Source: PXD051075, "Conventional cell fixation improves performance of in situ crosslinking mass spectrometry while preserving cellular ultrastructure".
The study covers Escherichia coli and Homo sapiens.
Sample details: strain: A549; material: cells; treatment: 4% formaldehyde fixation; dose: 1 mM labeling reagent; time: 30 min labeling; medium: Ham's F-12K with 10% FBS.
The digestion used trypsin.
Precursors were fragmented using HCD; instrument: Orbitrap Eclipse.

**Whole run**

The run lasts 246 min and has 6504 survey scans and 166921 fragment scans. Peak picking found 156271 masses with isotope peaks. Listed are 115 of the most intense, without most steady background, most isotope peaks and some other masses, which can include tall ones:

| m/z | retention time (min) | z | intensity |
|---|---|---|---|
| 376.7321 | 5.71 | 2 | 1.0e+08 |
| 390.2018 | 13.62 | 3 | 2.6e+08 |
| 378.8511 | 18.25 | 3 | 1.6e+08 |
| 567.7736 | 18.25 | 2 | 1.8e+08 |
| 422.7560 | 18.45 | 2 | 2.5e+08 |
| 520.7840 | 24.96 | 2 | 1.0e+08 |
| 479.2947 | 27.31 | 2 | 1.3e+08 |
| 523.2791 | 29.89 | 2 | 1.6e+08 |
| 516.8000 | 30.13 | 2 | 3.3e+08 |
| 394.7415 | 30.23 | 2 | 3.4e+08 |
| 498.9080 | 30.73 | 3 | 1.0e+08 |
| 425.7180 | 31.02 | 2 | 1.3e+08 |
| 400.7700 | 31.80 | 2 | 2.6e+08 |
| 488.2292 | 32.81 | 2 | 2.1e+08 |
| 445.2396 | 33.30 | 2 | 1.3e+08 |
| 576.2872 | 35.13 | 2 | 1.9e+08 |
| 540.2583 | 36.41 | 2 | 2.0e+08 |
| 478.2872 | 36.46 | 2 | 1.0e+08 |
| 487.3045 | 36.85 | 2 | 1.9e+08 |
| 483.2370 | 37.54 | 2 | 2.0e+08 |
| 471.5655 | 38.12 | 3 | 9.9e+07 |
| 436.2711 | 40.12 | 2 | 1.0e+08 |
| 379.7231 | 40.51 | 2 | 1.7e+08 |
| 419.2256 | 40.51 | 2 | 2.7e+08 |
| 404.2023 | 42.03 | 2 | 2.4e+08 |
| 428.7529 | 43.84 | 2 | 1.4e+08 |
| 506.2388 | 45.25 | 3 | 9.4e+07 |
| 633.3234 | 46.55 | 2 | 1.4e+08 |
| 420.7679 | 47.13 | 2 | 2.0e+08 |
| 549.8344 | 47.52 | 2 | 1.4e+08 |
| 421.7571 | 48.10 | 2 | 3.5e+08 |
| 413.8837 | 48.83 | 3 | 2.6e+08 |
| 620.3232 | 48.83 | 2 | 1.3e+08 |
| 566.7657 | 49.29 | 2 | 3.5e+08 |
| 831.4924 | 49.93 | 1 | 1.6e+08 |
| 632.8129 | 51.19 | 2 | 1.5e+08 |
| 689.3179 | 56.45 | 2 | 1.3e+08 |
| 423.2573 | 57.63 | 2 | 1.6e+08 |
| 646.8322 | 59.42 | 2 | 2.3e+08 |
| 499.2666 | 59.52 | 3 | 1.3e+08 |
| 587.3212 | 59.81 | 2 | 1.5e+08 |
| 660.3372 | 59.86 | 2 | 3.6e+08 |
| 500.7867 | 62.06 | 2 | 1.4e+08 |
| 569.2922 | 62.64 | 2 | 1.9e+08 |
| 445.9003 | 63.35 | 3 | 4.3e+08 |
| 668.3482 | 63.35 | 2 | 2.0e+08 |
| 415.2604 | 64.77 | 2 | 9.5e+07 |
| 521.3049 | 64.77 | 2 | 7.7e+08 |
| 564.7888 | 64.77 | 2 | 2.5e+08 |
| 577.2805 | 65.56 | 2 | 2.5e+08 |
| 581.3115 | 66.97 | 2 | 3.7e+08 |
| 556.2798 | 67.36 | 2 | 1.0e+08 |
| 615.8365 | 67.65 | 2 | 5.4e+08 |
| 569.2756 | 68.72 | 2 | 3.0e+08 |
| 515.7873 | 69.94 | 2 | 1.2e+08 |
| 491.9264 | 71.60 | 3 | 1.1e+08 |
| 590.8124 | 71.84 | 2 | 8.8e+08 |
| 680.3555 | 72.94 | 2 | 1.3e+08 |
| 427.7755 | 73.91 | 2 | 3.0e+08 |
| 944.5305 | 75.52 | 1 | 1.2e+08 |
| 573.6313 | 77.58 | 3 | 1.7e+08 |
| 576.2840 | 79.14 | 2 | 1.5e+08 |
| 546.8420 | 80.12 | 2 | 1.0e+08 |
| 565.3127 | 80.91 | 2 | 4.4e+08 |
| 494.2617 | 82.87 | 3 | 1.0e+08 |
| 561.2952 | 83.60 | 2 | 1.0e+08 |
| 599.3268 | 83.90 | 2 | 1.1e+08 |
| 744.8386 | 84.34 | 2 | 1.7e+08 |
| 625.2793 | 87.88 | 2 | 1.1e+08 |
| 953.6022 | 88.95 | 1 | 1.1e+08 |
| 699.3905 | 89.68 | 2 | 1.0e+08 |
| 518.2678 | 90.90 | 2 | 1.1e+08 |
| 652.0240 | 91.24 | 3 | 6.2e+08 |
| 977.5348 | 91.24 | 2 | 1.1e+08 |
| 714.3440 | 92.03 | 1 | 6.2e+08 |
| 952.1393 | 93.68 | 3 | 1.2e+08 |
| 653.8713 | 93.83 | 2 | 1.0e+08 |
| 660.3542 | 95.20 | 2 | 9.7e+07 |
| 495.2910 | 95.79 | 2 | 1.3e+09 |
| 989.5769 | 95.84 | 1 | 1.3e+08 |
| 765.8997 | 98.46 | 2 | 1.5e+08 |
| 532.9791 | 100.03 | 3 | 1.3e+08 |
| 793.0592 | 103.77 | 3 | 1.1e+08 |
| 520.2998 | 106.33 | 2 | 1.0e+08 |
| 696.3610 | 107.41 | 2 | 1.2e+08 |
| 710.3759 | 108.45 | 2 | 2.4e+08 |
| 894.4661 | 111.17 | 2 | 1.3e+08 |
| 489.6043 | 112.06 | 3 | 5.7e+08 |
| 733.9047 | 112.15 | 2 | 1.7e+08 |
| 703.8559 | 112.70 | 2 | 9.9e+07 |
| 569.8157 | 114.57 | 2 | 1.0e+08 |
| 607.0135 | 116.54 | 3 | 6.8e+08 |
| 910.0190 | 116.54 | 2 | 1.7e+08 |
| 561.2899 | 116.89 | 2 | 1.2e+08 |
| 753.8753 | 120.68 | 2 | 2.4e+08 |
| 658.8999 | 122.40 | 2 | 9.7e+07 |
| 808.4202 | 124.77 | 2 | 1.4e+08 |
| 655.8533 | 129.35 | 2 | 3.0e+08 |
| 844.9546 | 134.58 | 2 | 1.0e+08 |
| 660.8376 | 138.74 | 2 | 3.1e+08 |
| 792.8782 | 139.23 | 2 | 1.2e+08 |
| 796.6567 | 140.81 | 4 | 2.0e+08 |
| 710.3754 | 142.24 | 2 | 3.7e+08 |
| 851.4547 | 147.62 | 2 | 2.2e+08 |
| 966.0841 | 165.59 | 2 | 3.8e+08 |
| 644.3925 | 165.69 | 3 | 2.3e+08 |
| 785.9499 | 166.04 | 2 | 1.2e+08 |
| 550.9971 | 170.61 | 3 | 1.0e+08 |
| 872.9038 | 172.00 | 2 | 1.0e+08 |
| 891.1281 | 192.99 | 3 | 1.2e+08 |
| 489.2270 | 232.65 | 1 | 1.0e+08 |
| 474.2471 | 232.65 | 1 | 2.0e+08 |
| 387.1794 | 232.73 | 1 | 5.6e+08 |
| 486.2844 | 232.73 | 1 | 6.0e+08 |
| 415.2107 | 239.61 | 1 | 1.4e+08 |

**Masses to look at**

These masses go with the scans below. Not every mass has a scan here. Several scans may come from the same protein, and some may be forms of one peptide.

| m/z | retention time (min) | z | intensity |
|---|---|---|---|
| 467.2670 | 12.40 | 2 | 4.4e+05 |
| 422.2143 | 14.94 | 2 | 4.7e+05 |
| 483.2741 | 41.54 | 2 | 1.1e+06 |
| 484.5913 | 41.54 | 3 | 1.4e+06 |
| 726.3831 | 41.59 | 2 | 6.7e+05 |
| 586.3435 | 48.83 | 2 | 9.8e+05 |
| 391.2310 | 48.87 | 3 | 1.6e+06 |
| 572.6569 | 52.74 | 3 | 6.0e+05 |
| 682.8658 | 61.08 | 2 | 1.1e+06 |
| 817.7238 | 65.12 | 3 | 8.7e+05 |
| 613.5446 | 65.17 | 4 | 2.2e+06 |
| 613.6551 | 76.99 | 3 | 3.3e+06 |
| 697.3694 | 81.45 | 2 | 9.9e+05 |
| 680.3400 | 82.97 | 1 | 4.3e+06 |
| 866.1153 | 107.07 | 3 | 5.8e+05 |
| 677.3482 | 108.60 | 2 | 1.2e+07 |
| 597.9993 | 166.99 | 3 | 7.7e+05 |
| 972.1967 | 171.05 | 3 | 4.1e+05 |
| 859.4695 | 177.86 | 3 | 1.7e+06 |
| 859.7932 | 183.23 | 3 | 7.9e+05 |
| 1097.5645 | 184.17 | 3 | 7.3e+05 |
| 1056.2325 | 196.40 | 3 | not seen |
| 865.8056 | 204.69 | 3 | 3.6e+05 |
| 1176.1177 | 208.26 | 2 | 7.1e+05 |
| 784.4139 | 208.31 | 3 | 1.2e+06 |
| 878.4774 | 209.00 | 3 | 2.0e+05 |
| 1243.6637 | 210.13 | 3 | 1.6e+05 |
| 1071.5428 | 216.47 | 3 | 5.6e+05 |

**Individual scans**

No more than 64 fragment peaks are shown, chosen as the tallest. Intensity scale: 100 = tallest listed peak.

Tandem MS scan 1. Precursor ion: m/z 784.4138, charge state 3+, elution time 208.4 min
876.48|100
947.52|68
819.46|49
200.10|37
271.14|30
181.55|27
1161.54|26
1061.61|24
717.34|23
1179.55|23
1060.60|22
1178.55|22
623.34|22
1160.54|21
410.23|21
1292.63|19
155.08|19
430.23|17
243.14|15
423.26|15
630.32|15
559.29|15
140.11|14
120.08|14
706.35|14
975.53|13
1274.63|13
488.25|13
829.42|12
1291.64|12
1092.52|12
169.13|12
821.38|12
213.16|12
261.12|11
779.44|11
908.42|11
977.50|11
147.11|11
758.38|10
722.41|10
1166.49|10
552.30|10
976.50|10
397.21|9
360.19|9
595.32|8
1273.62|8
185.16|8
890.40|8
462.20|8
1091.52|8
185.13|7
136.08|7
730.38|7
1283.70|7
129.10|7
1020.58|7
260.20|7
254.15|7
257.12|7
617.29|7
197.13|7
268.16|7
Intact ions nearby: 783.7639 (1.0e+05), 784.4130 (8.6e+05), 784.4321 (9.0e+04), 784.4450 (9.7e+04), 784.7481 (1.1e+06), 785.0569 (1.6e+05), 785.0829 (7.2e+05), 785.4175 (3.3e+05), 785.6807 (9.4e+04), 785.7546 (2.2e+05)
Assignments: 147.11 is y(1) +K; 260.20 is y(2) +L; 423.26 is y(3) +Y; 552.30 is y(4) +E; 623.34 is y(5) +A; 722.41 is y(6) +V; 819.46 is y(7) +P; 410.23 is y(7)++; 876.48 is y(8) +G; 947.52 is y(9) +A; 1060.60 is y(10) +L; 200.10 is b(3) +AGA; 271.14 is b(4) +A; 630.32 is b(7) +PYV; 758.38 is b(8) +Q; 829.42 is b(9) +A; 976.50 is b(10) +F; 1091.52 is b(11) +D; 1178.55 is b(12) +S; 1291.64 is b(13) +L; 129.10 is y(1)-H2O; 430.23 is y(8)-NH3++; 1160.54 is b(12)-H2O; 1273.62 is b(13)-H2O; 243.14 is a(4); 155.08 is int GP; 169.13 is int PV-CO; 185.13 is int LA; 197.13 is int PV; 254.15 is int GPV; 261.12 is int PY; 268.16 is int PVA; 360.19 is int PYV; 397.21 is int PVAE; 462.20 is int QAFD; 488.25 is int PYVQ; 559.29 is int PYVQA; 706.35 is int PYVQAF; 120.08 is imm(F); 136.08 is imm(Y); 1061.61 is y(10) M+1; 1161.54 is b(12)-H2O M+1; 1179.55 is b(12) M+1; 1292.63 is b(13) M+1
Top hit: AGAAPYVQAFDSLLAGPVAEYLK
Confidence: 99%
Protein: Adenylyl cyclase-associated protein 1 (CAP1, Q01518)

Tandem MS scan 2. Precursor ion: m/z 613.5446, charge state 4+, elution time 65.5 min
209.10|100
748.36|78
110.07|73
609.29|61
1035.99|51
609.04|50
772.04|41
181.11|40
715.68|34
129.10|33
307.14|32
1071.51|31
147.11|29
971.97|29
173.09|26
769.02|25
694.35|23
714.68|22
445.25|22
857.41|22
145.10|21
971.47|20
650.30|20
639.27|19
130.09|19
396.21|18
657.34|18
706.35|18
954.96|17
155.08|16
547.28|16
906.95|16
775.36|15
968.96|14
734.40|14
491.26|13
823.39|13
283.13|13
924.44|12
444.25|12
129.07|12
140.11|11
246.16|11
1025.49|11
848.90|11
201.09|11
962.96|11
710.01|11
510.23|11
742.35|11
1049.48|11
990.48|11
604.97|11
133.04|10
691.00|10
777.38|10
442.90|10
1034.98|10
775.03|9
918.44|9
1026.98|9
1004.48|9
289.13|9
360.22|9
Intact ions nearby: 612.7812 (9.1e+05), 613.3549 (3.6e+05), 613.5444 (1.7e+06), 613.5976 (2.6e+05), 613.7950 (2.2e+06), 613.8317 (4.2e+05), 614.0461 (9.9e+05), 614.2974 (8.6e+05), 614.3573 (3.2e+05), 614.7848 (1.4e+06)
Assignments: 147.11 is y(1) +K; 307.14 is y(2) +C(cam); 657.34 is y(6); 442.90 is y(11)+++; 857.41 is y(14)++ +EEE; 906.95 is y(15)++ +V; 604.97 is y(15)+++; 971.47 is y(16)++ +E; 1035.99 is y(17)++ +E; 691.00 is y(17)+++; 1071.51 is y(18)++ +A; 714.68 is y(18)+++; 748.36 is y(19)+++ +T; 772.04 is y(20)+++ +A; 209.10 is b(2) +HA; 510.23 is b(5) +TAE; 639.27 is b(6) +E; 650.30 is b(17)+++; 715.68 is b(19)+++ +PV; 769.02 is b(20)+++ +C(cam); 129.10 is y(1)-H2O; 130.09 is y(1)-NH3; 289.13 is y(2)-H2O; 848.90 is y(14)-NH3++; 962.96 is y(16)-NH3++; 1026.98 is y(17)-H2O++; 181.11 is a(2); 609.04 is prec-H2O++++; 609.29 is prec-NH3++++; 145.10 is int AT-CO; 155.08 is int PG; 173.09 is int AT; 201.09 is int AE; 110.07 is imm(H); 133.04 is imm(C(cam)); 971.97 is y(16)++ M+1
Top hit: HATAEEVEEEERDRIPGPVC(cam)K
Confidence: 99%
Protein: Ribosome biogenesis protein BRX1 homolog (BRIX1, Q8TDN6)

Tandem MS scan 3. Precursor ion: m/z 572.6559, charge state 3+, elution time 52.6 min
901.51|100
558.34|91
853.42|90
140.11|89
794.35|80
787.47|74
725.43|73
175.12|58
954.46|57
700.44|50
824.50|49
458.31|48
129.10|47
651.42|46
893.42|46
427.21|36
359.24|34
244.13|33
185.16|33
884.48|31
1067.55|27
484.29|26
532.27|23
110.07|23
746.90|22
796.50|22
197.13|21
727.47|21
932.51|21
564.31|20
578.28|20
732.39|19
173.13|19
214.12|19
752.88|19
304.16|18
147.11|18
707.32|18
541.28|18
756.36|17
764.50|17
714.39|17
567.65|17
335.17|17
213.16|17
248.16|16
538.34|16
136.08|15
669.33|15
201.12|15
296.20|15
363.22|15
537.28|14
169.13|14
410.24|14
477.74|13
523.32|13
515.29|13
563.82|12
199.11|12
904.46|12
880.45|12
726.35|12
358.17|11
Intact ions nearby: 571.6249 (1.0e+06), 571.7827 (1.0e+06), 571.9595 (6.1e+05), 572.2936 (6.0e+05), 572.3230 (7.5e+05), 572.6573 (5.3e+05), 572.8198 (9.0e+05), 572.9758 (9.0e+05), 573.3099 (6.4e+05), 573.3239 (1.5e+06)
Assignments: 175.12 is y(1) +R; 515.29 is y(5); 714.39 is y(7) +AQ; 537.28 is b(4); 110.07 is imm(H)
Top hit: THK(prop)NPALK(prop)AQSGPVR
Confidence: 35%
Not ruled out: something unlisted, 65%
Protein: Adenylyl cyclase-associated protein 1 (CAP1, Q01518), if the peptide is right

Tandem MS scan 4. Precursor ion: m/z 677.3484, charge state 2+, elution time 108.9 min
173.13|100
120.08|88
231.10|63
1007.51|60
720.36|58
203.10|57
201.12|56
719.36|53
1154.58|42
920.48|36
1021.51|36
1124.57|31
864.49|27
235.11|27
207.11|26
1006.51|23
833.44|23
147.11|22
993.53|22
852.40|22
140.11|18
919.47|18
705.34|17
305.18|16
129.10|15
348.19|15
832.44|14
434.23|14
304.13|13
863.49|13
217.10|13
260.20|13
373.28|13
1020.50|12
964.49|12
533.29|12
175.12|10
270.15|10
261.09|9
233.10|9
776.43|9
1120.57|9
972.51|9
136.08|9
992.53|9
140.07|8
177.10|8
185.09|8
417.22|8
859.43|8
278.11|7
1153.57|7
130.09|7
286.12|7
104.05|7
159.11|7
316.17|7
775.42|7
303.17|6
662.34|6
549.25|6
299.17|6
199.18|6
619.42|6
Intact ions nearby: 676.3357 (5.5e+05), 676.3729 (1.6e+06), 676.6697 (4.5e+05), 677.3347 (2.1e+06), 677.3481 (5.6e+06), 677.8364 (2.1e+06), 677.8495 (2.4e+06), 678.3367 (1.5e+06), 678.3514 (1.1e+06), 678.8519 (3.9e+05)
Assignments: 147.11 is y(1) +K; 305.18 is y(3) +SA; 434.23 is y(4) +E; 533.29 is y(5) +V; 662.34 is y(6) +E; 719.36 is y(7) +G; 832.44 is y(8) +I; 919.47 is y(9) +S; 1006.51 is y(10) +S; 1153.57 is y(11) +F; 201.12 is b(2) +SL; 348.19 is b(3) +F; 920.48 is b(9); 129.10 is y(1)-H2O; 130.09 is y(1)-NH3; 417.22 is b(4)-H2O; 173.13 is a(2); 120.08 is imm(F)
Top hit: SLFSSIGEVESAK
Confidence: 99%
Protein: ELAV-like protein 1 (ELAVL1, Q15717)

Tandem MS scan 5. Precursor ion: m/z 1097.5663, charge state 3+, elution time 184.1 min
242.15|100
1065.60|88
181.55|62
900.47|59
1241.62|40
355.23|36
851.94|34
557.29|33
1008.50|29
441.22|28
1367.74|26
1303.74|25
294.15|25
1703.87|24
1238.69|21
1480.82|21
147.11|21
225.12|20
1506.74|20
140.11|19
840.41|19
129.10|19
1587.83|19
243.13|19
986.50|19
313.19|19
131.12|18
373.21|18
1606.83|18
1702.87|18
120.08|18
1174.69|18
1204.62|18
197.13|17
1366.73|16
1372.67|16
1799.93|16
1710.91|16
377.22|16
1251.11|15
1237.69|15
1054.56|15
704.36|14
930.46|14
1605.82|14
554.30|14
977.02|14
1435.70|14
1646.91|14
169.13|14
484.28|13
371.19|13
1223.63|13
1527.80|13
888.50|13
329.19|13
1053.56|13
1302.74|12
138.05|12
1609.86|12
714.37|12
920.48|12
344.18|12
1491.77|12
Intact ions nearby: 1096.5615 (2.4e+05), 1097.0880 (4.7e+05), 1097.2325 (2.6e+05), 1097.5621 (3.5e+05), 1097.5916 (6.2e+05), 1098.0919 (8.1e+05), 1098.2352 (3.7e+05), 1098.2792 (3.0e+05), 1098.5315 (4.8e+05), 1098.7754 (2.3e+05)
Assignments: 147.11 is y(1) +K; 373.21 is y(3) +PE; 557.29 is y(5) +PS; 704.36 is y(6) +F; 1223.63 is y(11); 1605.82 is y(15); 1702.87 is y(16) +P; 851.94 is y(16)++; 1799.93 is y(17) +P; 900.47 is y(17)++; 840.41 is b(8); 1008.50 is b(10) +PA; 1204.62 is b(12) +PV; 1491.77 is b(15) +LSS; 129.10 is y(1)-H2O; 120.08 is imm(F); 1606.83 is y(15) M+1; 1703.87 is y(16) M+1
Top hit: ILDPNTGEPAPVLSSPPPADVSTFLAFPSPEK
Confidence: 90%
Protein: Ran GTPase-activating protein 1 (RANGAP1, P46060)
Looks chimeric with: LQLETEIEALKEELLFM(ox)K, charge 2, m/z 1097.09; its peaks: 242.15 is b(2); 294.15 is y(2); 355.23 is b(3); 441.22 is y(3); 484.28 is b(4); 554.30 is y(4); 714.37 is b(6); 1053.56 is y(8); 1237.69 is y(10); 1366.73 is y(11)

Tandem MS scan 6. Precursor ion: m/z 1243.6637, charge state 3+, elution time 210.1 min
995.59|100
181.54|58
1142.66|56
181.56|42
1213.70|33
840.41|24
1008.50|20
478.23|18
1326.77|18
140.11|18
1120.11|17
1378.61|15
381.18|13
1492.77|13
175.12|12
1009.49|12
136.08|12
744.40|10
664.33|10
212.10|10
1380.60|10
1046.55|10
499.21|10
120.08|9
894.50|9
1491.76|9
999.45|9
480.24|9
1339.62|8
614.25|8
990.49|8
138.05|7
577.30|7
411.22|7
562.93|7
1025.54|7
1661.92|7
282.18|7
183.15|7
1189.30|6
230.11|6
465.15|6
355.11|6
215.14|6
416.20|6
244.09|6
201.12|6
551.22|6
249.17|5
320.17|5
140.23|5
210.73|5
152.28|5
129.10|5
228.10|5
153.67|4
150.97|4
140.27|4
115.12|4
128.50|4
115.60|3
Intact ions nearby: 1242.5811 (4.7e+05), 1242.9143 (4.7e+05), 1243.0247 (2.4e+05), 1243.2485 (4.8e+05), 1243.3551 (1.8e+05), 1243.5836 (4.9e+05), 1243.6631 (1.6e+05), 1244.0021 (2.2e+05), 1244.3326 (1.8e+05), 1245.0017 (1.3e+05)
Assignments: 175.12 is y(1) +R; 995.59 is y(8); 1142.66 is y(9) +F; 1213.70 is y(10) +A; 1326.77 is y(11) +L; 1661.92 is y(14) +STF; 840.41 is b(8); 1008.50 is b(10) +PA; 1491.76 is b(15); 990.49 is b(10)-H2O; 381.18 is int PPAD; 411.22 is int PEK(prop); 478.23 is int PPPAD; 480.24 is int PPADV; 499.21 is int PNTGE; 577.30 is int PPPADV; 120.08 is imm(F); 1492.77 is b(15) M+1
Top hit: ILDPNTGEPAPVLSSPPPADVSTFLAFPSPEK(prop)LLR
Confidence: 40%
Not ruled out: something unlisted, 60%
Protein: Ran GTPase-activating protein 1 (RANGAP1, P46060), if the peptide is right

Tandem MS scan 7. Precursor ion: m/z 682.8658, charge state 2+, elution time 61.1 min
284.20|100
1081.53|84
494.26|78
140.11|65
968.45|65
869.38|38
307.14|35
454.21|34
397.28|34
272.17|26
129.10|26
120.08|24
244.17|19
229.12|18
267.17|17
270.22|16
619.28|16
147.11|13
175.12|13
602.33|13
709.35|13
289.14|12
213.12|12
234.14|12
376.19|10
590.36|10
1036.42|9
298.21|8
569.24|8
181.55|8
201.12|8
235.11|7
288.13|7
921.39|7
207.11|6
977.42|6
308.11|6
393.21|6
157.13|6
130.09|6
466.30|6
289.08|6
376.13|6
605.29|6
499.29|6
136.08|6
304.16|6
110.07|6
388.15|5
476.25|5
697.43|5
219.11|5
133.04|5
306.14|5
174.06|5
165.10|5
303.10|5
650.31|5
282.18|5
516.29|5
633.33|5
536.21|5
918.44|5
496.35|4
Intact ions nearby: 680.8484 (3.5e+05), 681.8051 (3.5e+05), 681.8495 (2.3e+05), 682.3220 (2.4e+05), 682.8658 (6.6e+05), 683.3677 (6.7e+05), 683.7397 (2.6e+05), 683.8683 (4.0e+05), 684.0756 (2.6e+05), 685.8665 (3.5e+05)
Assignments: 147.11 is y(1) +K; 234.14 is y(2) +S; 494.26 is y(4) +PY; 709.35 is y(6) +SQ; 869.38 is y(7) +C(cam); 968.45 is y(8) +V; 1081.53 is y(9) +I; 633.33 is y(10)++ +K(prop); 284.20 is b(2) +VK(prop); 397.28 is b(3) +I; 496.35 is b(4) +V; 129.10 is y(1)-H2O; 130.09 is y(1)-NH3; 476.25 is y(4)-H2O; 605.29 is y(5)-NH3; 267.17 is b(2)-NH3; 270.22 is int K(prop)I-CO; 298.21 is int K(prop)I; 376.13 is int C(cam)SQ; 133.04 is imm(C(cam)); 136.08 is imm(Y)
Top hit: VK(prop)IVC(cam)SQPYSK
Confidence: 90%
Protein: DNA repair protein XRCC1 (XRCC1, P18887)

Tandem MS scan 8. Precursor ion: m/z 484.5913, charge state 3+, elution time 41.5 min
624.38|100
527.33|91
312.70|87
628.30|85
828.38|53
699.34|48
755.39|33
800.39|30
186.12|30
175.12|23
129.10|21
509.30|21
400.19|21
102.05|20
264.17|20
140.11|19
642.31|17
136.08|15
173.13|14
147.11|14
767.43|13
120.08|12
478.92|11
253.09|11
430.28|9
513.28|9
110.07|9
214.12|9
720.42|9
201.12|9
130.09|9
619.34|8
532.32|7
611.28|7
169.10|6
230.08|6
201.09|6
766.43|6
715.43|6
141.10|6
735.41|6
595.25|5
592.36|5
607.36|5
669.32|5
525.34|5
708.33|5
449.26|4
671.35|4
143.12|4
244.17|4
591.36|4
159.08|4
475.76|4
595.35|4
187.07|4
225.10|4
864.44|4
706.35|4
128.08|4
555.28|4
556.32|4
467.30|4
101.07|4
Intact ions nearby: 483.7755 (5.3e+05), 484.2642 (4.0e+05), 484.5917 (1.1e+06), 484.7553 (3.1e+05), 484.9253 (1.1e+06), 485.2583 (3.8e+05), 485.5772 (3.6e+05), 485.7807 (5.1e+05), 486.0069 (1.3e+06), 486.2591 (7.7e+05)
Assignments: 175.12 is y(1) +R; 430.28 is y(3) +AK(prop); 527.33 is y(4) +P; 264.17 is y(4)++; 624.38 is y(5) +P; 312.70 is y(5)++; 400.19 is b(3) +RNE; 513.28 is b(4) +I; 628.30 is b(5) +D; 699.34 is b(6) +A; 828.38 is b(7) +E; 607.36 is y(5)-NH3; 735.41 is y(6)-H2O; 611.28 is b(5)-NH3; 671.35 is a(6); 800.39 is a(7); 141.10 is int PA-CO; 159.08 is int DA-CO; 169.10 is int PA; 187.07 is int DA; 201.09 is int AE; 102.05 is imm(E)
Top hit: RNEIDAEPPAK(prop)R
Confidence: 90%
Protein: Ribosome biogenesis protein BRX1 homolog (BRIX1, Q8TDN6)

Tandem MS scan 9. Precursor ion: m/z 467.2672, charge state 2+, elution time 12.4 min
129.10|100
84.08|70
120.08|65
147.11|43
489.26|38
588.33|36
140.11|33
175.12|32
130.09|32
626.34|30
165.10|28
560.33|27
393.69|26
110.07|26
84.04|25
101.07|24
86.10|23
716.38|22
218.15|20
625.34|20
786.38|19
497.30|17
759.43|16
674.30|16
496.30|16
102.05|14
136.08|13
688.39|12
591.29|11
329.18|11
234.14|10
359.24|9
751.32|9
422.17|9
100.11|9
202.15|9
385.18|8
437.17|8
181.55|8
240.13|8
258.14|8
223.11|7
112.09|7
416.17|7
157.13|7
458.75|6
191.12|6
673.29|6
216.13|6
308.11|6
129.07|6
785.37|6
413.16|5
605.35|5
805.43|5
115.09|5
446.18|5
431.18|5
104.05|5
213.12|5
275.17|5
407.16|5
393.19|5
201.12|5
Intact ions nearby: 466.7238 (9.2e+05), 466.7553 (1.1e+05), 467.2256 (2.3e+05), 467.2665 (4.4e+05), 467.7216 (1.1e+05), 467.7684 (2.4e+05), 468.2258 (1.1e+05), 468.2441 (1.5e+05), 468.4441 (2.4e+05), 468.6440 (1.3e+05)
Assignments: 147.11 is y(1) +K; 218.15 is y(2) +A; 489.26 is b(5); 588.33 is b(6) +V; 716.38 is b(7) +Q; 129.10 is y(1)-H2O; 130.09 is y(1)-NH3; 201.12 is y(2)-NH3; 329.18 is y(3)-NH3; 560.33 is a(6); 688.39 is a(7); 458.75 is prec-NH3++; 84.04 is imm(Q-NH3); 84.08 is imm(K-NH3); 101.07 is imm(Q); 112.09 is imm(R-NH3); 120.08 is imm(F)
Top hit: RGGFAVQAK
Confidence: 99%
Protein: Ribosome biogenesis protein BRX1 homolog (BRIX1, Q8TDN6)

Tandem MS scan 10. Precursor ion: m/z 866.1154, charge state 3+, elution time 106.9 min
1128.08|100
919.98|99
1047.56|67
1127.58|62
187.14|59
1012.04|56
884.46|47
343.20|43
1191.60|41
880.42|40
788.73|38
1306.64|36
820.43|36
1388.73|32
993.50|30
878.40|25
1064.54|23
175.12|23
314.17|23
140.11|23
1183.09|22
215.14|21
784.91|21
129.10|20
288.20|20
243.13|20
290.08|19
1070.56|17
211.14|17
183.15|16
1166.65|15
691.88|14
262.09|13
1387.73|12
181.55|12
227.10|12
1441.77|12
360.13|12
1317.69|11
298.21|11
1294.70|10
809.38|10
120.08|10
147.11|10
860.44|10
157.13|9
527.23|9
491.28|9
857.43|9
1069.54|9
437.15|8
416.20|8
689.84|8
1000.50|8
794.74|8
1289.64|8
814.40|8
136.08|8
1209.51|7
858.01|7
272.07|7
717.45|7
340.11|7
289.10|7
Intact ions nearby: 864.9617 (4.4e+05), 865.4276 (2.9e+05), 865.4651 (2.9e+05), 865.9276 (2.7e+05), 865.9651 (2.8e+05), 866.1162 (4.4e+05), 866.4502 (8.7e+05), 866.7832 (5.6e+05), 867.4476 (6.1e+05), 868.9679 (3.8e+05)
Assignments: 175.12 is y(1) +R; 288.20 is y(2) +L; 1070.56 is y(9); 691.88 is y(12)++ +GVR; 784.91 is y(14)++ +GE; 820.43 is y(15)++ +A; 884.46 is y(16)++ +Q; 919.98 is y(17)++ +A; 1012.04 is y(18)++ +K(prop); 1047.56 is y(19)++ +A; 1127.58 is y(20)++ +C(cam); 1191.60 is y(21)++ +Q; 794.74 is y(21)+++; 215.14 is b(2) +TI; 343.20 is b(3) +Q; 1183.09 is y(21)-NH3++; 187.14 is a(2); 860.44 is prec-NH3+++; 243.13 is int LE; 289.10 is int QC(cam); 360.13 is int QC(cam)A; 416.20 is int C(cam)AK(prop); 1128.08 is y(20)++ M+1
Top hit: TIQC(cam)AK(prop)AQAGEGVRPSPMQLELR
Confidence: 90%
Protein: Pyridoxal kinase (PDXK, O00764)

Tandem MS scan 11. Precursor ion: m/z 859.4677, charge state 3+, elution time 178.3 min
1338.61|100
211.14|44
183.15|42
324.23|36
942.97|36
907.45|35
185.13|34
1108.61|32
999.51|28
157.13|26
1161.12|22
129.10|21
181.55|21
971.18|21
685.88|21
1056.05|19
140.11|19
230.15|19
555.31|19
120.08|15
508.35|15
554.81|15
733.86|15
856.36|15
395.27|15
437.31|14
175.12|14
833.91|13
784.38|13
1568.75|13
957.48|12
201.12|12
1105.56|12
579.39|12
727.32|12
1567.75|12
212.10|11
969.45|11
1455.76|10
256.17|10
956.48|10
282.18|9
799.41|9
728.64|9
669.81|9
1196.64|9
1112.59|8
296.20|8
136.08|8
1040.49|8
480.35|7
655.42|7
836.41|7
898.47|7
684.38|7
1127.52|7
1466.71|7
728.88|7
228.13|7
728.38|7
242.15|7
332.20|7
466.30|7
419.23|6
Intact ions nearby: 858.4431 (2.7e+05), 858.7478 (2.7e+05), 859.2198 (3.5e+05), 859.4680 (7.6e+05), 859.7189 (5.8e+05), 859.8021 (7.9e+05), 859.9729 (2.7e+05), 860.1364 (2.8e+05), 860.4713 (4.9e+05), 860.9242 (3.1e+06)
Assignments: 175.12 is y(1) +R; 727.32 is y(6); 856.36 is y(7) +E; 969.45 is y(8) +L; 1040.49 is y(9) +A; 1127.52 is y(10) +S; 1338.61 is y(12) +PN; 669.81 is y(12)++; 1466.71 is y(13) +K; 733.86 is y(13)++; 1567.75 is y(14) +T; 784.38 is y(14)++; 833.91 is y(15)++ +V; 907.45 is y(16)++ +F; 942.97 is y(17)++ +A; 999.51 is y(18)++ +L; 1056.05 is y(19)++ +L; 1112.59 is y(20)++ +L; 1161.12 is y(21)++ +P; 1196.64 is y(22)++ +A; 185.13 is b(2) +AL; 256.17 is b(3) +A; 466.30 is b(5) +PL; 579.39 is b(6) +L; 157.13 is a(2); 183.15 is int PL-CO; 201.12 is int VT; 211.14 is int PL; 212.10 is int PN; 230.15 is int TK; 282.18 is int LAP; 324.23 is int PLL; 332.20 is int LAF; 395.27 is int LAPL; 419.23 is int AFVT; 437.31 is int PLLL; 508.35 is int PLLLA; 655.42 is int PLLLAF; 120.08 is imm(F); 1568.75 is y(14) M+1
Top hit: ALAPLLLAFVTKPNSALESC(cam)SFAR
Confidence: 99%
Protein: Ran GTPase-activating protein 1 (RANGAP1, P46060)

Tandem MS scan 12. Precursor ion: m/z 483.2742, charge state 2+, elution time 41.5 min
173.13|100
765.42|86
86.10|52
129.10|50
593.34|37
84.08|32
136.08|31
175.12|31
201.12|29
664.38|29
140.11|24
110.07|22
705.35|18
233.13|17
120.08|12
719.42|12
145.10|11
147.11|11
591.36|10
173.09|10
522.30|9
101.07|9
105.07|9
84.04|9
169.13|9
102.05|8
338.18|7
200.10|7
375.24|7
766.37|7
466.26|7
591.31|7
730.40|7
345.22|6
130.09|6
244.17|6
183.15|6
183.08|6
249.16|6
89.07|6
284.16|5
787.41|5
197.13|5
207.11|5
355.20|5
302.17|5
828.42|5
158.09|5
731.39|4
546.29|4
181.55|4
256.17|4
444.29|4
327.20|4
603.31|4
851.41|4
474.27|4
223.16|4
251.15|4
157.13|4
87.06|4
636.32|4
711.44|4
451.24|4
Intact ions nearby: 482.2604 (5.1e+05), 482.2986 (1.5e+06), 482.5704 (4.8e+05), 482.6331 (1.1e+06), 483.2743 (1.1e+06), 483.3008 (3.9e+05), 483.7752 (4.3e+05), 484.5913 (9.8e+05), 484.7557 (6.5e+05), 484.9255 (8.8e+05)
Assignments: 175.12 is y(1) +R; 338.18 is y(2) +Y; 522.30 is y(3) +K(prop); 593.34 is y(4) +A; 664.38 is y(5) +A; 765.42 is y(6) +T; 201.12 is b(2) +SI; 302.17 is b(3) +T; 158.09 is y(1)-NH3; 284.16 is b(3)-H2O; 355.20 is b(4)-H2O; 173.13 is a(2); 474.27 is prec-H2O++; 145.10 is int TA-CO; 173.09 is int TA; 256.17 is int AK(prop); 327.20 is int AAK(prop); 86.10 is imm(L/I); 136.08 is imm(Y)
Top hit: SITAAK(prop)YR
Confidence: 90%
Protein: Ribosome biogenesis protein BRX1 homolog (BRIX1, Q8TDN6)

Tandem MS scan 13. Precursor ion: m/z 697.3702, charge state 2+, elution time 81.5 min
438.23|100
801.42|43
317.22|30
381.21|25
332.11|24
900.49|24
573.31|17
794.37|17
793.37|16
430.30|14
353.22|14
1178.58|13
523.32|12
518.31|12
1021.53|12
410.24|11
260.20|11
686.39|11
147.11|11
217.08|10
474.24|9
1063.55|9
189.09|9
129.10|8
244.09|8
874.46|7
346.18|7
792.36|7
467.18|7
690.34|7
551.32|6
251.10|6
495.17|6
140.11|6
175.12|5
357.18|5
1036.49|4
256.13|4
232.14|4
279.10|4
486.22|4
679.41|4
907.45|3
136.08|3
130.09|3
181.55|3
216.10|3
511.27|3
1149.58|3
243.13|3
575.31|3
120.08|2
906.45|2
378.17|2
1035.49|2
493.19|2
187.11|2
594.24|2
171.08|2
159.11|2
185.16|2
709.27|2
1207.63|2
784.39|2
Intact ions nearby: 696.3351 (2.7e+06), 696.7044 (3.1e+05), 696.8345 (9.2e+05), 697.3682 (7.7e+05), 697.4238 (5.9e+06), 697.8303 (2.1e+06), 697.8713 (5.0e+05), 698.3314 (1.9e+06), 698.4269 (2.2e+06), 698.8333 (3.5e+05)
Assignments: 175.12 is y(1) +R; 575.31 is y(5); 690.34 is y(6) +D; 874.46 is y(7) +K(prop); 1021.53 is y(8) +F; 511.27 is y(8)++; 1207.63 is y(10) +SV; 187.11 is b(2) +VS; 256.13 is b(3)-H2O; 159.11 is a(2); 120.08 is imm(F)
Top hit: VSSVFK(prop)DEATVR
Confidence: 75%
Not ruled out: something unlisted, 25%
Protein: Ran GTPase-activating protein 1 (RANGAP1, P46060), if the peptide is right

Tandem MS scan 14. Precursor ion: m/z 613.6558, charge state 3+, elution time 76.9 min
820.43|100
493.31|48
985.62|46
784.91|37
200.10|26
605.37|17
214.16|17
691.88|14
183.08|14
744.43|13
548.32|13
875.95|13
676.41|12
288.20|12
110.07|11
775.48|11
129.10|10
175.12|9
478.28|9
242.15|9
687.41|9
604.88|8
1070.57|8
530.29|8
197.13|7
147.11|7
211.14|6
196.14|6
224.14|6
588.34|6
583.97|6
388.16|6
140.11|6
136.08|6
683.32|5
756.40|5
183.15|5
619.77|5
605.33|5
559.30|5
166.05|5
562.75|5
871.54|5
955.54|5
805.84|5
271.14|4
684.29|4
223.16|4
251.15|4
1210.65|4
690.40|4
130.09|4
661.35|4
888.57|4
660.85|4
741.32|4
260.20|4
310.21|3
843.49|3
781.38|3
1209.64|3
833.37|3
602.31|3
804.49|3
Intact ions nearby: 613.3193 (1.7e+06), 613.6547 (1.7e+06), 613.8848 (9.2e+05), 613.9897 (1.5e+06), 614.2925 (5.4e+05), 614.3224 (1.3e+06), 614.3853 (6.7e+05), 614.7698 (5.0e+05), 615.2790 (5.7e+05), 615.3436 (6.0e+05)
Compared with scan 10, the neutral mass is about 757.38 Da lighter. Recurring here: scan 10's y(1), y(2), y(9), y(12)++, y(14)++ and y(15)++.
Assignments: 175.12 is y(1) +R; 288.20 is y(2) +L; 1070.57 is y(9); 691.88 is y(12)++ +GVR; 756.40 is y(13)++ +E; 784.91 is y(14)++ +G; 820.43 is y(15)++ +A; 200.10 is b(2) +AQ; 271.14 is b(3) +A; 1209.64 is y(10)-NH3; 605.33 is y(10)-NH3++; 875.95 is y(16)-NH3++; 183.08 is b(2)-NH3; 1210.65 is y(10)-NH3 M+1
Top hit: AQAGEGVRPSPMQLELR
Confidence: 90%
Protein: Pyridoxal kinase (PDXK, O00764)
Looks chimeric with: QLPLVKPYLR, charge 2, m/z 613.88; its peaks: 242.15 is b(2); 548.32 is y(4); 676.41 is y(5); 775.48 is y(6); 888.57 is y(7); 985.62 is y(8)

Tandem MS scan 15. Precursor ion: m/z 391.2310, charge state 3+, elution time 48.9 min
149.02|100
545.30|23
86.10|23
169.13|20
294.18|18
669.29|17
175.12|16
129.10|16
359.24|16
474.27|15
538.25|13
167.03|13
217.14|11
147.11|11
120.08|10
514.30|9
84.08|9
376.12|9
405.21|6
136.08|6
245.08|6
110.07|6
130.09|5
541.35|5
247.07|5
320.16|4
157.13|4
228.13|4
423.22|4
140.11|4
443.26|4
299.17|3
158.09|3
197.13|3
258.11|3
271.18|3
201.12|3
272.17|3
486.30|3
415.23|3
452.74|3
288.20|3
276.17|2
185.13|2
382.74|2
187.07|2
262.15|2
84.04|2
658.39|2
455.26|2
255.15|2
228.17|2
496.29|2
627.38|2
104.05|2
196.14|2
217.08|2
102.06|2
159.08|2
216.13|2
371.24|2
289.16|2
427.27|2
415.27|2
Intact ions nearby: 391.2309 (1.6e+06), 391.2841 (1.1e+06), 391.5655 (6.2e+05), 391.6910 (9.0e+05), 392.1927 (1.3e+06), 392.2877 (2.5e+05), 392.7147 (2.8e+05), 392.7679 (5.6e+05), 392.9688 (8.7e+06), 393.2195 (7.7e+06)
Assignments: 175.12 is y(1) +R; 288.20 is y(2) +I; 359.24 is y(3) +A; 474.27 is y(4) +D; 545.30 is y(5) +A; 658.39 is y(6) +I; 216.13 is b(2) +SK; 443.26 is b(5) +GAV; 514.30 is b(6) +A; 627.38 is b(7) +I; 158.09 is y(1)-NH3; 271.18 is y(2)-NH3; 255.15 is b(3)-H2O; 496.29 is b(6)-H2O; 415.27 is a(5); 486.30 is a(6); 228.13 is int GAV; 258.11 is int ADA; 299.17 is int GAVA; 84.08 is imm(K-NH3); 86.10 is imm(L/I)
Top hit: SKGAVAIADAIR
Confidence: 99%
Protein: Ran GTPase-activating protein 1 (RANGAP1, P46060)

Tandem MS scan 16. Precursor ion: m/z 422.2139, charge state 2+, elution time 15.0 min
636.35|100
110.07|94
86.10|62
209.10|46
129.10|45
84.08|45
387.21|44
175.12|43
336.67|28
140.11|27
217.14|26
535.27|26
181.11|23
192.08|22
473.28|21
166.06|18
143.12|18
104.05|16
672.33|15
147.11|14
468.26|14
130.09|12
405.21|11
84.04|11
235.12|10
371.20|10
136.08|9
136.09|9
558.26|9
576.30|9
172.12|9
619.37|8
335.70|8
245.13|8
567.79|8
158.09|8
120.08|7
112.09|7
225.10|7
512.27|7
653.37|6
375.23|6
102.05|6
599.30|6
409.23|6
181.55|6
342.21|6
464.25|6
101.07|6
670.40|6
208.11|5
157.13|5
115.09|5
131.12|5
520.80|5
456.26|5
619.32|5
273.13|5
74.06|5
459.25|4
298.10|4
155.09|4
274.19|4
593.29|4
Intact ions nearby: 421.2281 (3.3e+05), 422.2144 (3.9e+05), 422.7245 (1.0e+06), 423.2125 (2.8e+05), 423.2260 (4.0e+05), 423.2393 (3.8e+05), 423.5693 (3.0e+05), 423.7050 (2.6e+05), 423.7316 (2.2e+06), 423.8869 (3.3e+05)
Assignments: 147.11 is y(1) +K; 371.20 is y(3) +HS; 468.26 is y(4) +P; 599.30 is y(5) +M; 245.13 is b(2) +ML; 129.10 is y(1)-H2O; 130.09 is y(1)-NH3; 217.14 is a(2); 84.08 is imm(K-NH3); 86.10 is imm(L/I); 104.05 is imm(M); 110.07 is imm(H)
Top hit: MLMPHSK
Confidence: 95%
Protein: Ribosome biogenesis protein BRX1 homolog (BRIX1, Q8TDN6)

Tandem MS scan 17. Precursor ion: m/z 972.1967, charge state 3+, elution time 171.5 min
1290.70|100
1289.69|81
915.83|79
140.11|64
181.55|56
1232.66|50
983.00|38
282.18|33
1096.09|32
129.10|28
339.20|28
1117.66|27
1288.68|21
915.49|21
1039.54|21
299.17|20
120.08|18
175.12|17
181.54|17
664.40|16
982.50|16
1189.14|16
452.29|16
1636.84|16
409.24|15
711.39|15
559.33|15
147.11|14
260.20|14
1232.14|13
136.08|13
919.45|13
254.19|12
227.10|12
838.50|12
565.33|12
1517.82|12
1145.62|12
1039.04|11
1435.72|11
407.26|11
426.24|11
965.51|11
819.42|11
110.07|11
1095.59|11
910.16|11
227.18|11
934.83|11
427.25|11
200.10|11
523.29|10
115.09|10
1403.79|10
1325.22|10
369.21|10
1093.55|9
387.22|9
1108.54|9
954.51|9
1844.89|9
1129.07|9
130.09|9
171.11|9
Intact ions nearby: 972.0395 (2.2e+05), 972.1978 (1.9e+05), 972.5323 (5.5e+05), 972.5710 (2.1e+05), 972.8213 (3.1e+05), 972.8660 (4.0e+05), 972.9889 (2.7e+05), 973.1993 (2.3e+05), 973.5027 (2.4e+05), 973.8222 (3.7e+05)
Assignments: 147.11 is y(1) +K; 260.20 is y(2) +L; 407.26 is y(3) +F; 565.33 is y(5) +SA; 664.40 is y(6) +V; 1117.66 is y(10); 559.33 is y(10)++; 1636.84 is y(15); 982.50 is y(18)++ +AQQ; 1039.04 is y(19)++ +I; 1095.59 is y(20)++ +L; 1232.14 is y(23)++ +SSV; 915.49 is y(25)+++ +PK(prop); 171.11 is b(2) +LG; 452.29 is b(4) +PK(prop); 838.50 is b(8); 129.10 is y(1)-H2O; 130.09 is y(1)-NH3; 120.08 is imm(F); 1039.54 is y(19)++ M+1
Top hit: LGPK(prop)SSVLIAQQTDTSDPEKVVSAFLK
Confidence: 40%
Not ruled out: something unlisted, 60%
Protein: Ran GTPase-activating protein 1 (RANGAP1, P46060), if the peptide is right

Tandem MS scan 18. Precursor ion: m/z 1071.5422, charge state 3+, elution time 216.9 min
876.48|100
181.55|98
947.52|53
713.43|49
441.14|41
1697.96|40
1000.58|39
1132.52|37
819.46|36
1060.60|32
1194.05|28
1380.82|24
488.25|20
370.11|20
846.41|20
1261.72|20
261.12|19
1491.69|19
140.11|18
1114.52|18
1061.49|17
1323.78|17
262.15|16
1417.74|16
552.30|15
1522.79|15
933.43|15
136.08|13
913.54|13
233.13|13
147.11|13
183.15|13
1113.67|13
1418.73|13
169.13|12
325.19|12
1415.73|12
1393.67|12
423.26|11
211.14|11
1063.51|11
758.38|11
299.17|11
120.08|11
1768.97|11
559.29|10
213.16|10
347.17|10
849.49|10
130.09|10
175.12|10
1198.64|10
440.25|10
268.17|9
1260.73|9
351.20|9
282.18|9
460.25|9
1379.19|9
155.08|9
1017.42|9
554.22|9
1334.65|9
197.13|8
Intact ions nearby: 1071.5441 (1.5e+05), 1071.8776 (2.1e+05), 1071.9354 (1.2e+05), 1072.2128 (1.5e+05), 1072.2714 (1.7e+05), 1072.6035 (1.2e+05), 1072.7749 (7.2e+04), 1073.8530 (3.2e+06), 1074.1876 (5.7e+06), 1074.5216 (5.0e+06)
Assignments: 147.11 is y(1) +K; 423.26 is y(3) +YL; 552.30 is y(4) +E; 819.46 is y(7) +PVA; 876.48 is y(8) +G; 947.52 is y(9) +A; 1060.60 is y(10) +L; 1260.73 is y(12) +SL; 933.43 is b(9); 1061.49 is b(11) +GA; 1132.52 is b(12) +A; 130.09 is y(1)-NH3; 1114.52 is b(12)-H2O; 268.17 is int PVA; 299.17 is int VQA; 325.19 is int AGPV; 347.17 is int QAF; 440.25 is int PSK(prop)A; 488.25 is int PYVQ; 559.29 is int PYVQA; 120.08 is imm(F); 136.08 is imm(Y)
Top hit: GYADSPSK(prop)AGAAPYVQAFDSLLAGPVAEYLK
Confidence: 30%
Not ruled out: something unlisted, 70%
Protein: Adenylyl cyclase-associated protein 1 (CAP1, Q01518), if the peptide is right

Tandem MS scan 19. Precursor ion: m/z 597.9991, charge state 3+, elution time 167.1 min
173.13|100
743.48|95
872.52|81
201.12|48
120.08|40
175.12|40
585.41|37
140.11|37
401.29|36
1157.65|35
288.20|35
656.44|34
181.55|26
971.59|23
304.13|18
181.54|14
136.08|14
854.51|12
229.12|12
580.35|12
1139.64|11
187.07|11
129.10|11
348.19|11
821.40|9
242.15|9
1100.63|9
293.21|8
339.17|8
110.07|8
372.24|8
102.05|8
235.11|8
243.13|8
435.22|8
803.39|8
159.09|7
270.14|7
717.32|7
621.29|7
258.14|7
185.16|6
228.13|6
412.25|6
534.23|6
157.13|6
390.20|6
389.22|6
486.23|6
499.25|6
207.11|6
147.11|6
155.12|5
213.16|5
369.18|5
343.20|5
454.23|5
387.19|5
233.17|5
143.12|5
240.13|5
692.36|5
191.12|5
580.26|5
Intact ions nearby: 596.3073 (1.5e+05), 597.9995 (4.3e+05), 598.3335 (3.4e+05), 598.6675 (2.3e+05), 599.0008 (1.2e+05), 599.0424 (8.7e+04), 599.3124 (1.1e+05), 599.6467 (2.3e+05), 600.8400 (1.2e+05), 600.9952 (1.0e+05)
Compared with scan 4, the neutral mass is about 438.29 Da heavier. Recurring here: scan 4's b(2) and b(3). Moved by the same mass: scan 4's y(1) to 585.41 (y(4) here), y(3) to 743.48 (y(6) here), y(4) to 872.52 (y(7) here), y(5) to 971.59 (y(8) here), y(6) to 1100.63 (y(9) here).
Assignments: 175.12 is y(1) +R; 288.20 is y(2) +I; 401.29 is y(3) +L; 585.41 is y(4) +K(prop); 293.21 is y(4)++; 656.44 is y(5) +A; 743.48 is y(6) +S; 372.24 is y(6)++; 872.52 is y(7) +E; 971.59 is y(8) +V; 1100.63 is y(9) +E; 1157.65 is y(10) +G; 201.12 is b(2) +SL; 348.19 is b(3) +F; 435.22 is b(4) +S; 692.36 is b(7) +SIG; 821.40 is b(8) +E; 854.51 is y(7)-H2O; 1139.64 is y(10)-H2O; 803.39 is b(8)-H2O; 173.13 is a(2); 187.07 is int GE; 207.11 is int FS-CO; 229.12 is int EV; 235.11 is int FS; 240.13 is int SIG-H2O; 258.14 is int SIG; 343.20 is int SAK(prop); 387.19 is int SIGE; 102.05 is imm(E); 120.08 is imm(F)
Top hit: SLFSSIGEVESAK(prop)LIR
Confidence: 90%
Protein: ELAV-like protein 1 (ELAVL1, Q15717)

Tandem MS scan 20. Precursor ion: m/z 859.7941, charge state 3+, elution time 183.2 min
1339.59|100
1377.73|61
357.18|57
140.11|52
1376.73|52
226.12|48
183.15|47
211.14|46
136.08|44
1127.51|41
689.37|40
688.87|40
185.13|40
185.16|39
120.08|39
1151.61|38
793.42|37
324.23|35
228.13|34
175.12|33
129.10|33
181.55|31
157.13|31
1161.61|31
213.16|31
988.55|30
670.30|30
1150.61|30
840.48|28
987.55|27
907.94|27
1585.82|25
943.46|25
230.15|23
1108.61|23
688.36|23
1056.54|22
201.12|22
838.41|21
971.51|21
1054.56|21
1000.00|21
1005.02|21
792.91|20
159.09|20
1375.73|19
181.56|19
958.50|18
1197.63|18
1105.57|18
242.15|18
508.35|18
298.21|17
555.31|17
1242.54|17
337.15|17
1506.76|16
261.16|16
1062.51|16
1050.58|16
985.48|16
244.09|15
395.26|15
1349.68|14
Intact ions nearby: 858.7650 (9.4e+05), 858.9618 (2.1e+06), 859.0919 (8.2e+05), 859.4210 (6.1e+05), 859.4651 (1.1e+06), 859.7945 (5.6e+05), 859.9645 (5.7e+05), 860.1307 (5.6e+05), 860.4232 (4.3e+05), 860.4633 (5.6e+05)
Compared with scan 11, this peptide measures about 0.98 Da heavier. Recurring here: that scan's b(2), y(1) and y(10). Shifted by that mass, divided by the ion's charge: scan 11's y(12) to 1339.59, y(12)++ to 670.30, y(16)++ to 907.94, y(17)++ to 943.46, y(18)++ to 1000.00.
Assignments: 175.12 is y(1) +R; 1127.51 is y(10); 1242.54 is y(11) +N(deam); 1339.59 is y(12) +P; 670.30 is y(12)++; 907.94 is y(16)++; 943.46 is y(17)++ +A; 1000.00 is y(18)++ +L; 1056.54 is y(19)++ +L; 1161.61 is y(21)++ +PL; 185.13 is b(2) +AL; 157.13 is a(2); 298.21 is int LLA; 324.23 is int PLL; 395.26 is int LAPL; 508.35 is int PLLLA; 120.08 is imm(F)
Top hit: ALAPLLLAFVTKPN(deam)SALESC(cam)SFAR
Confidence: 90%
Protein: Ran GTPase-activating protein 1 (RANGAP1, P46060)

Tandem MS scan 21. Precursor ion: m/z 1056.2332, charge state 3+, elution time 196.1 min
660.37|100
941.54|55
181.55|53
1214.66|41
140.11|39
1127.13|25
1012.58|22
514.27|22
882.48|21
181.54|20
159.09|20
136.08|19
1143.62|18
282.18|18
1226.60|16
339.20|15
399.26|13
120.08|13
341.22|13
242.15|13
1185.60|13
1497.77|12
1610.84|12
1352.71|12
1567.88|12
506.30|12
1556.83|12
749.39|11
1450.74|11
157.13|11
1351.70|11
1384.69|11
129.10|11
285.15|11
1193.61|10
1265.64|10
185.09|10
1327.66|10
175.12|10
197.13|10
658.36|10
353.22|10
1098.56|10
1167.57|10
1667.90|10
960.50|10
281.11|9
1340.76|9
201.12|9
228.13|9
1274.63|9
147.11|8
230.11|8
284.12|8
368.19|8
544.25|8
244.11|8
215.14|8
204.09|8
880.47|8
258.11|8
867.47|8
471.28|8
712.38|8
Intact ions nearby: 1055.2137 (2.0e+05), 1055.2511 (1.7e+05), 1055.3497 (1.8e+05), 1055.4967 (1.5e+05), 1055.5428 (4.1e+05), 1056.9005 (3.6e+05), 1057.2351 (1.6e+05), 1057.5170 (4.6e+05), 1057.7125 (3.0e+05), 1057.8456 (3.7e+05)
Assignments: 147.11 is y(1) +K; 506.30 is y(4) +PYV; 660.37 is y(6) +PG; 941.54 is y(8) +PK(prop); 471.28 is y(8)++; 1012.58 is y(9) +A; 1143.62 is y(10) +M; 1214.66 is y(11) +A; 1556.83 is y(14) +GWV; 712.38 is b(6); 882.48 is b(8) +AV; 1098.56 is b(10) +SE; 1185.60 is b(11) +S; 1497.77 is b(14) +IQA; 749.39 is b(14)++; 1610.84 is b(15) +L; 129.10 is y(1)-H2O; 1167.57 is b(11)-H2O; 201.12 is int LS; 242.15 is int IQ; 244.11 is int GW; 282.18 is int PK(prop); 339.20 is int K(prop)PG; 353.22 is int APK(prop); 514.27 is int PGPYV; 120.08 is imm(F); 136.08 is imm(Y); 159.09 is imm(W)
Top hit: LFNHLSAVSESIQALGWVAMAPK(prop)PGPYVK
Confidence: 90%
Protein: Adenylyl cyclase-associated protein 1 (CAP1, Q01518)

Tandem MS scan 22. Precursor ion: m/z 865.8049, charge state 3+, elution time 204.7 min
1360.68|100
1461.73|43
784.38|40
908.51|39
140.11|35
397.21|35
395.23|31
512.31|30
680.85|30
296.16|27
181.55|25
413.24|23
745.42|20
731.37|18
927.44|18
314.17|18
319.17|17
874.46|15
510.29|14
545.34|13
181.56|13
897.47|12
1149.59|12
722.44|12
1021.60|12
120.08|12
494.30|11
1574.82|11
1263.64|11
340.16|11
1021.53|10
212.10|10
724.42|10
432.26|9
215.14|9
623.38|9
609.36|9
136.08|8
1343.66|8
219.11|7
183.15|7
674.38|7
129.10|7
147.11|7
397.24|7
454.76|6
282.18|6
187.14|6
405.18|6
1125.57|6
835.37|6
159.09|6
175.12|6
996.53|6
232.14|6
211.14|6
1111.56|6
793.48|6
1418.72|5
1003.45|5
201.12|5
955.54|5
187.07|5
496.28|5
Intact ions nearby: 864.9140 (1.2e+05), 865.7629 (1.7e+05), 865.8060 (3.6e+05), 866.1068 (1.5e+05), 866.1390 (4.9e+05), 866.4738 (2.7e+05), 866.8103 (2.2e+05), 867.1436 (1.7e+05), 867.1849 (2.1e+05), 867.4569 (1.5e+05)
Assignments: 175.12 is y(1) +R; 232.14 is y(2) +G; 319.17 is y(3) +S; 432.26 is y(4) +L; 545.34 is y(5) +L; 674.38 is y(6) +E; 745.42 is y(7) +A; 874.46 is y(8) +E; 1021.53 is y(9) +F; 1149.59 is y(10) +Q; 1263.64 is y(11) +N; 1360.68 is y(12) +P; 680.85 is y(12)++; 1461.73 is y(13) +T; 731.37 is y(13)++; 1574.82 is y(14) +I; 314.17 is b(2) +EK(prop); 413.24 is b(3) +V; 512.31 is b(4) +V; 609.36 is b(5) +P; 722.44 is b(6) +L; 793.48 is b(7) +A; 397.24 is b(7)++; 908.51 is b(8) +D; 454.76 is b(8)++; 1021.60 is b(9) +I; 1343.66 is y(12)-NH3; 296.16 is b(2)-H2O; 395.23 is b(3)-H2O; 494.30 is b(4)-H2O; 183.15 is int PL-CO; 187.07 is int AD; 187.14 is int IT-CO; 201.12 is int LS; 211.14 is int PL; 212.10 is int PN; 215.14 is int IT; 282.18 is int PLA; 340.16 is int PNQ; 397.21 is int PLAD; 405.18 is int QFE; 510.29 is int PLADI; 623.38 is int PLADII; 120.08 is imm(F)
Top hit: EK(prop)VVPLADIITPNQFEAELLSGR
Confidence: 90%
Protein: Pyridoxal kinase (PDXK, O00764)

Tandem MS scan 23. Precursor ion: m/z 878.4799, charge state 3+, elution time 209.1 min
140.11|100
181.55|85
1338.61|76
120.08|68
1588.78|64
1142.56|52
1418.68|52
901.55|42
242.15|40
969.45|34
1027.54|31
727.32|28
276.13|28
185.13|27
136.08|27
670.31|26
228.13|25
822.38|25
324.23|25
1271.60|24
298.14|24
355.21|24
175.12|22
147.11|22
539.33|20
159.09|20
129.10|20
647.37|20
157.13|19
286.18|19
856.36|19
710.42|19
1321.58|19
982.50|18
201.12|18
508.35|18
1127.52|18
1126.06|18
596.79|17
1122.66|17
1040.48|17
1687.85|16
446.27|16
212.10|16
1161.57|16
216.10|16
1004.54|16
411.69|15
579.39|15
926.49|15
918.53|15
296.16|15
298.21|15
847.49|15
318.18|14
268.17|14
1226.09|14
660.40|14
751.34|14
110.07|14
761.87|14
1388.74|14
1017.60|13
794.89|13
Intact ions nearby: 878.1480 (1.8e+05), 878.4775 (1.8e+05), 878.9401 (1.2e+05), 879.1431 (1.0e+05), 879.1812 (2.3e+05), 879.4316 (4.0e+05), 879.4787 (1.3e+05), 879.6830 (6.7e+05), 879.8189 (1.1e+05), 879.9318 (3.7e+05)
Assignments: 175.12 is y(1) +R; 727.32 is y(6); 856.36 is y(7) +E; 969.45 is y(8) +L; 1040.48 is y(9) +A; 1127.52 is y(10) +S; 1338.61 is y(12) +PN; 761.87 is y(13)++ +K(prop); 185.13 is b(2) +AL; 579.39 is b(6); 1321.58 is y(12)-NH3; 157.13 is a(2); 298.21 is int LLA; 318.18 is int AFV; 324.23 is int PLL; 508.35 is int PLLLA; 120.08 is imm(F)
Top hit: ALAPLLLAFVTK(prop)PNSALESC(cam)SFAR selected as M+1
Confidence: 40%
Not ruled out: something unlisted, 60%
Protein: Ran GTPase-activating protein 1 (RANGAP1, P46060), if the peptide is right

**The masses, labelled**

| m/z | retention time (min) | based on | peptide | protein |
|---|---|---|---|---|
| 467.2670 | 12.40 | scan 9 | RGGFAVQAK | BRIX1 |
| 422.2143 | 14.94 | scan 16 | MLMPHSK | BRIX1 |
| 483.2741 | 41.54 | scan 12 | SITAAK(prop)YR | BRIX1 |
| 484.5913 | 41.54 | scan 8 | RNEIDAEPPAK(prop)R | BRIX1 |
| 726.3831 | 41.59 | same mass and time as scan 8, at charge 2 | RNEIDAEPPAK(prop)R | BRIX1 |
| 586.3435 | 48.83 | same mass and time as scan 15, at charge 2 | SKGAVAIADAIR | RANGAP1 |
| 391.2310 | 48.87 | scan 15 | SKGAVAIADAIR | RANGAP1 |
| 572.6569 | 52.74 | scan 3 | THK(prop)NPALK(prop)AQSGPVR (only a guess) | CAP1, if the peptide is right |
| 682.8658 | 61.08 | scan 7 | VK(prop)IVC(cam)SQPYSK | XRCC1 |
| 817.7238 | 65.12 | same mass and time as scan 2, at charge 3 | HATAEEVEEEERDRIPGPVC(cam)K | BRIX1 |
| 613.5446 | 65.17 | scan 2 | HATAEEVEEEERDRIPGPVC(cam)K | BRIX1 |
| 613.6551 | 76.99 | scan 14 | AQAGEGVRPSPMQLELR | PDXK |
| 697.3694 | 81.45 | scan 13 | VSSVFK(prop)DEATVR (uncertain) | RANGAP1, if the peptide is right |
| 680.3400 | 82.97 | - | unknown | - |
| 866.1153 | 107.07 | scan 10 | TIQC(cam)AK(prop)AQAGEGVRPSPMQLELR | PDXK |
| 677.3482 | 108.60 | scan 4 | SLFSSIGEVESAK | ELAVL1 |
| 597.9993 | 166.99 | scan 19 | SLFSSIGEVESAK(prop)LIR | ELAVL1 |
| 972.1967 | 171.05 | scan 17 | LGPK(prop)SSVLIAQQTDTSDPEKVVSAFLK (only a guess) | RANGAP1, if the peptide is right |
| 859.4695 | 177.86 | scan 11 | ALAPLLLAFVTKPNSALESC(cam)SFAR | RANGAP1 |
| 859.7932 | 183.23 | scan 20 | ALAPLLLAFVTKPN(deam)SALESC(cam)SFAR | RANGAP1 |
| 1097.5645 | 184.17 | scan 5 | ILDPNTGEPAPVLSSPPPADVSTFLAFPSPEK | RANGAP1 |
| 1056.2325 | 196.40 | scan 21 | LFNHLSAVSESIQALGWVAMAPK(prop)PGPYVK | CAP1 |
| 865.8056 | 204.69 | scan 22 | EK(prop)VVPLADIITPNQFEAELLSGR | PDXK |
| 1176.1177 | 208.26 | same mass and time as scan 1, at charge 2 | AGAAPYVQAFDSLLAGPVAEYLK | CAP1 |
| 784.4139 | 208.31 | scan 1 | AGAAPYVQAFDSLLAGPVAEYLK | CAP1 |
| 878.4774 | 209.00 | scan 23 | ALAPLLLAFVTK(prop)PNSALESC(cam)SFAR selected as M+1 (only a guess) | RANGAP1, if the peptide is right |
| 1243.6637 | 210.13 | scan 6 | ILDPNTGEPAPVLSSPPPADVSTFLAFPSPEK(prop)LLR (only a guess) | RANGAP1, if the peptide is right |
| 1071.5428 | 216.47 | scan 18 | GYADSPSK(prop)AGAAPYVQAFDSLLAGPVAEYLK (only a guess) | CAP1, if the peptide is right |

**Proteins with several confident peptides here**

- Scans 1 and 21: 2 peptides of Adenylyl cyclase-associated protein 1 (CAP1, Q01518). These scans cover residues 38-60 and 127-155 of its 475 residues. Scans 3 and 18 may belong here too.
- Scans 2, 8, 9, 12 and 16: 5 peptides of Ribosome biogenesis protein BRX1 homolog (BRIX1, Q8TDN6). These scans cover residues 9-17, 21-53, 83-89 and 271-278 of its 353 residues.
- Scans 4 and 19: 2 peptides of ELAV-like protein 1 (ELAVL1, Q15717). These scans cover residues 38-53 of its 326 residues.
- Scans 5, 11, 15 and 20: 3 peptides of Ran GTPase-activating protein 1 (RANGAP1, P46060). These scans cover residues 278-289, 414-445 and 554-577 of its 587 residues. Scans 6, 13, 17 and 23 may belong here too.
- Scans 10, 14 and 22: 3 peptides of Pyridoxal kinase (PDXK, O00764). These scans cover residues 138-160 and 270-292 of its 312 residues.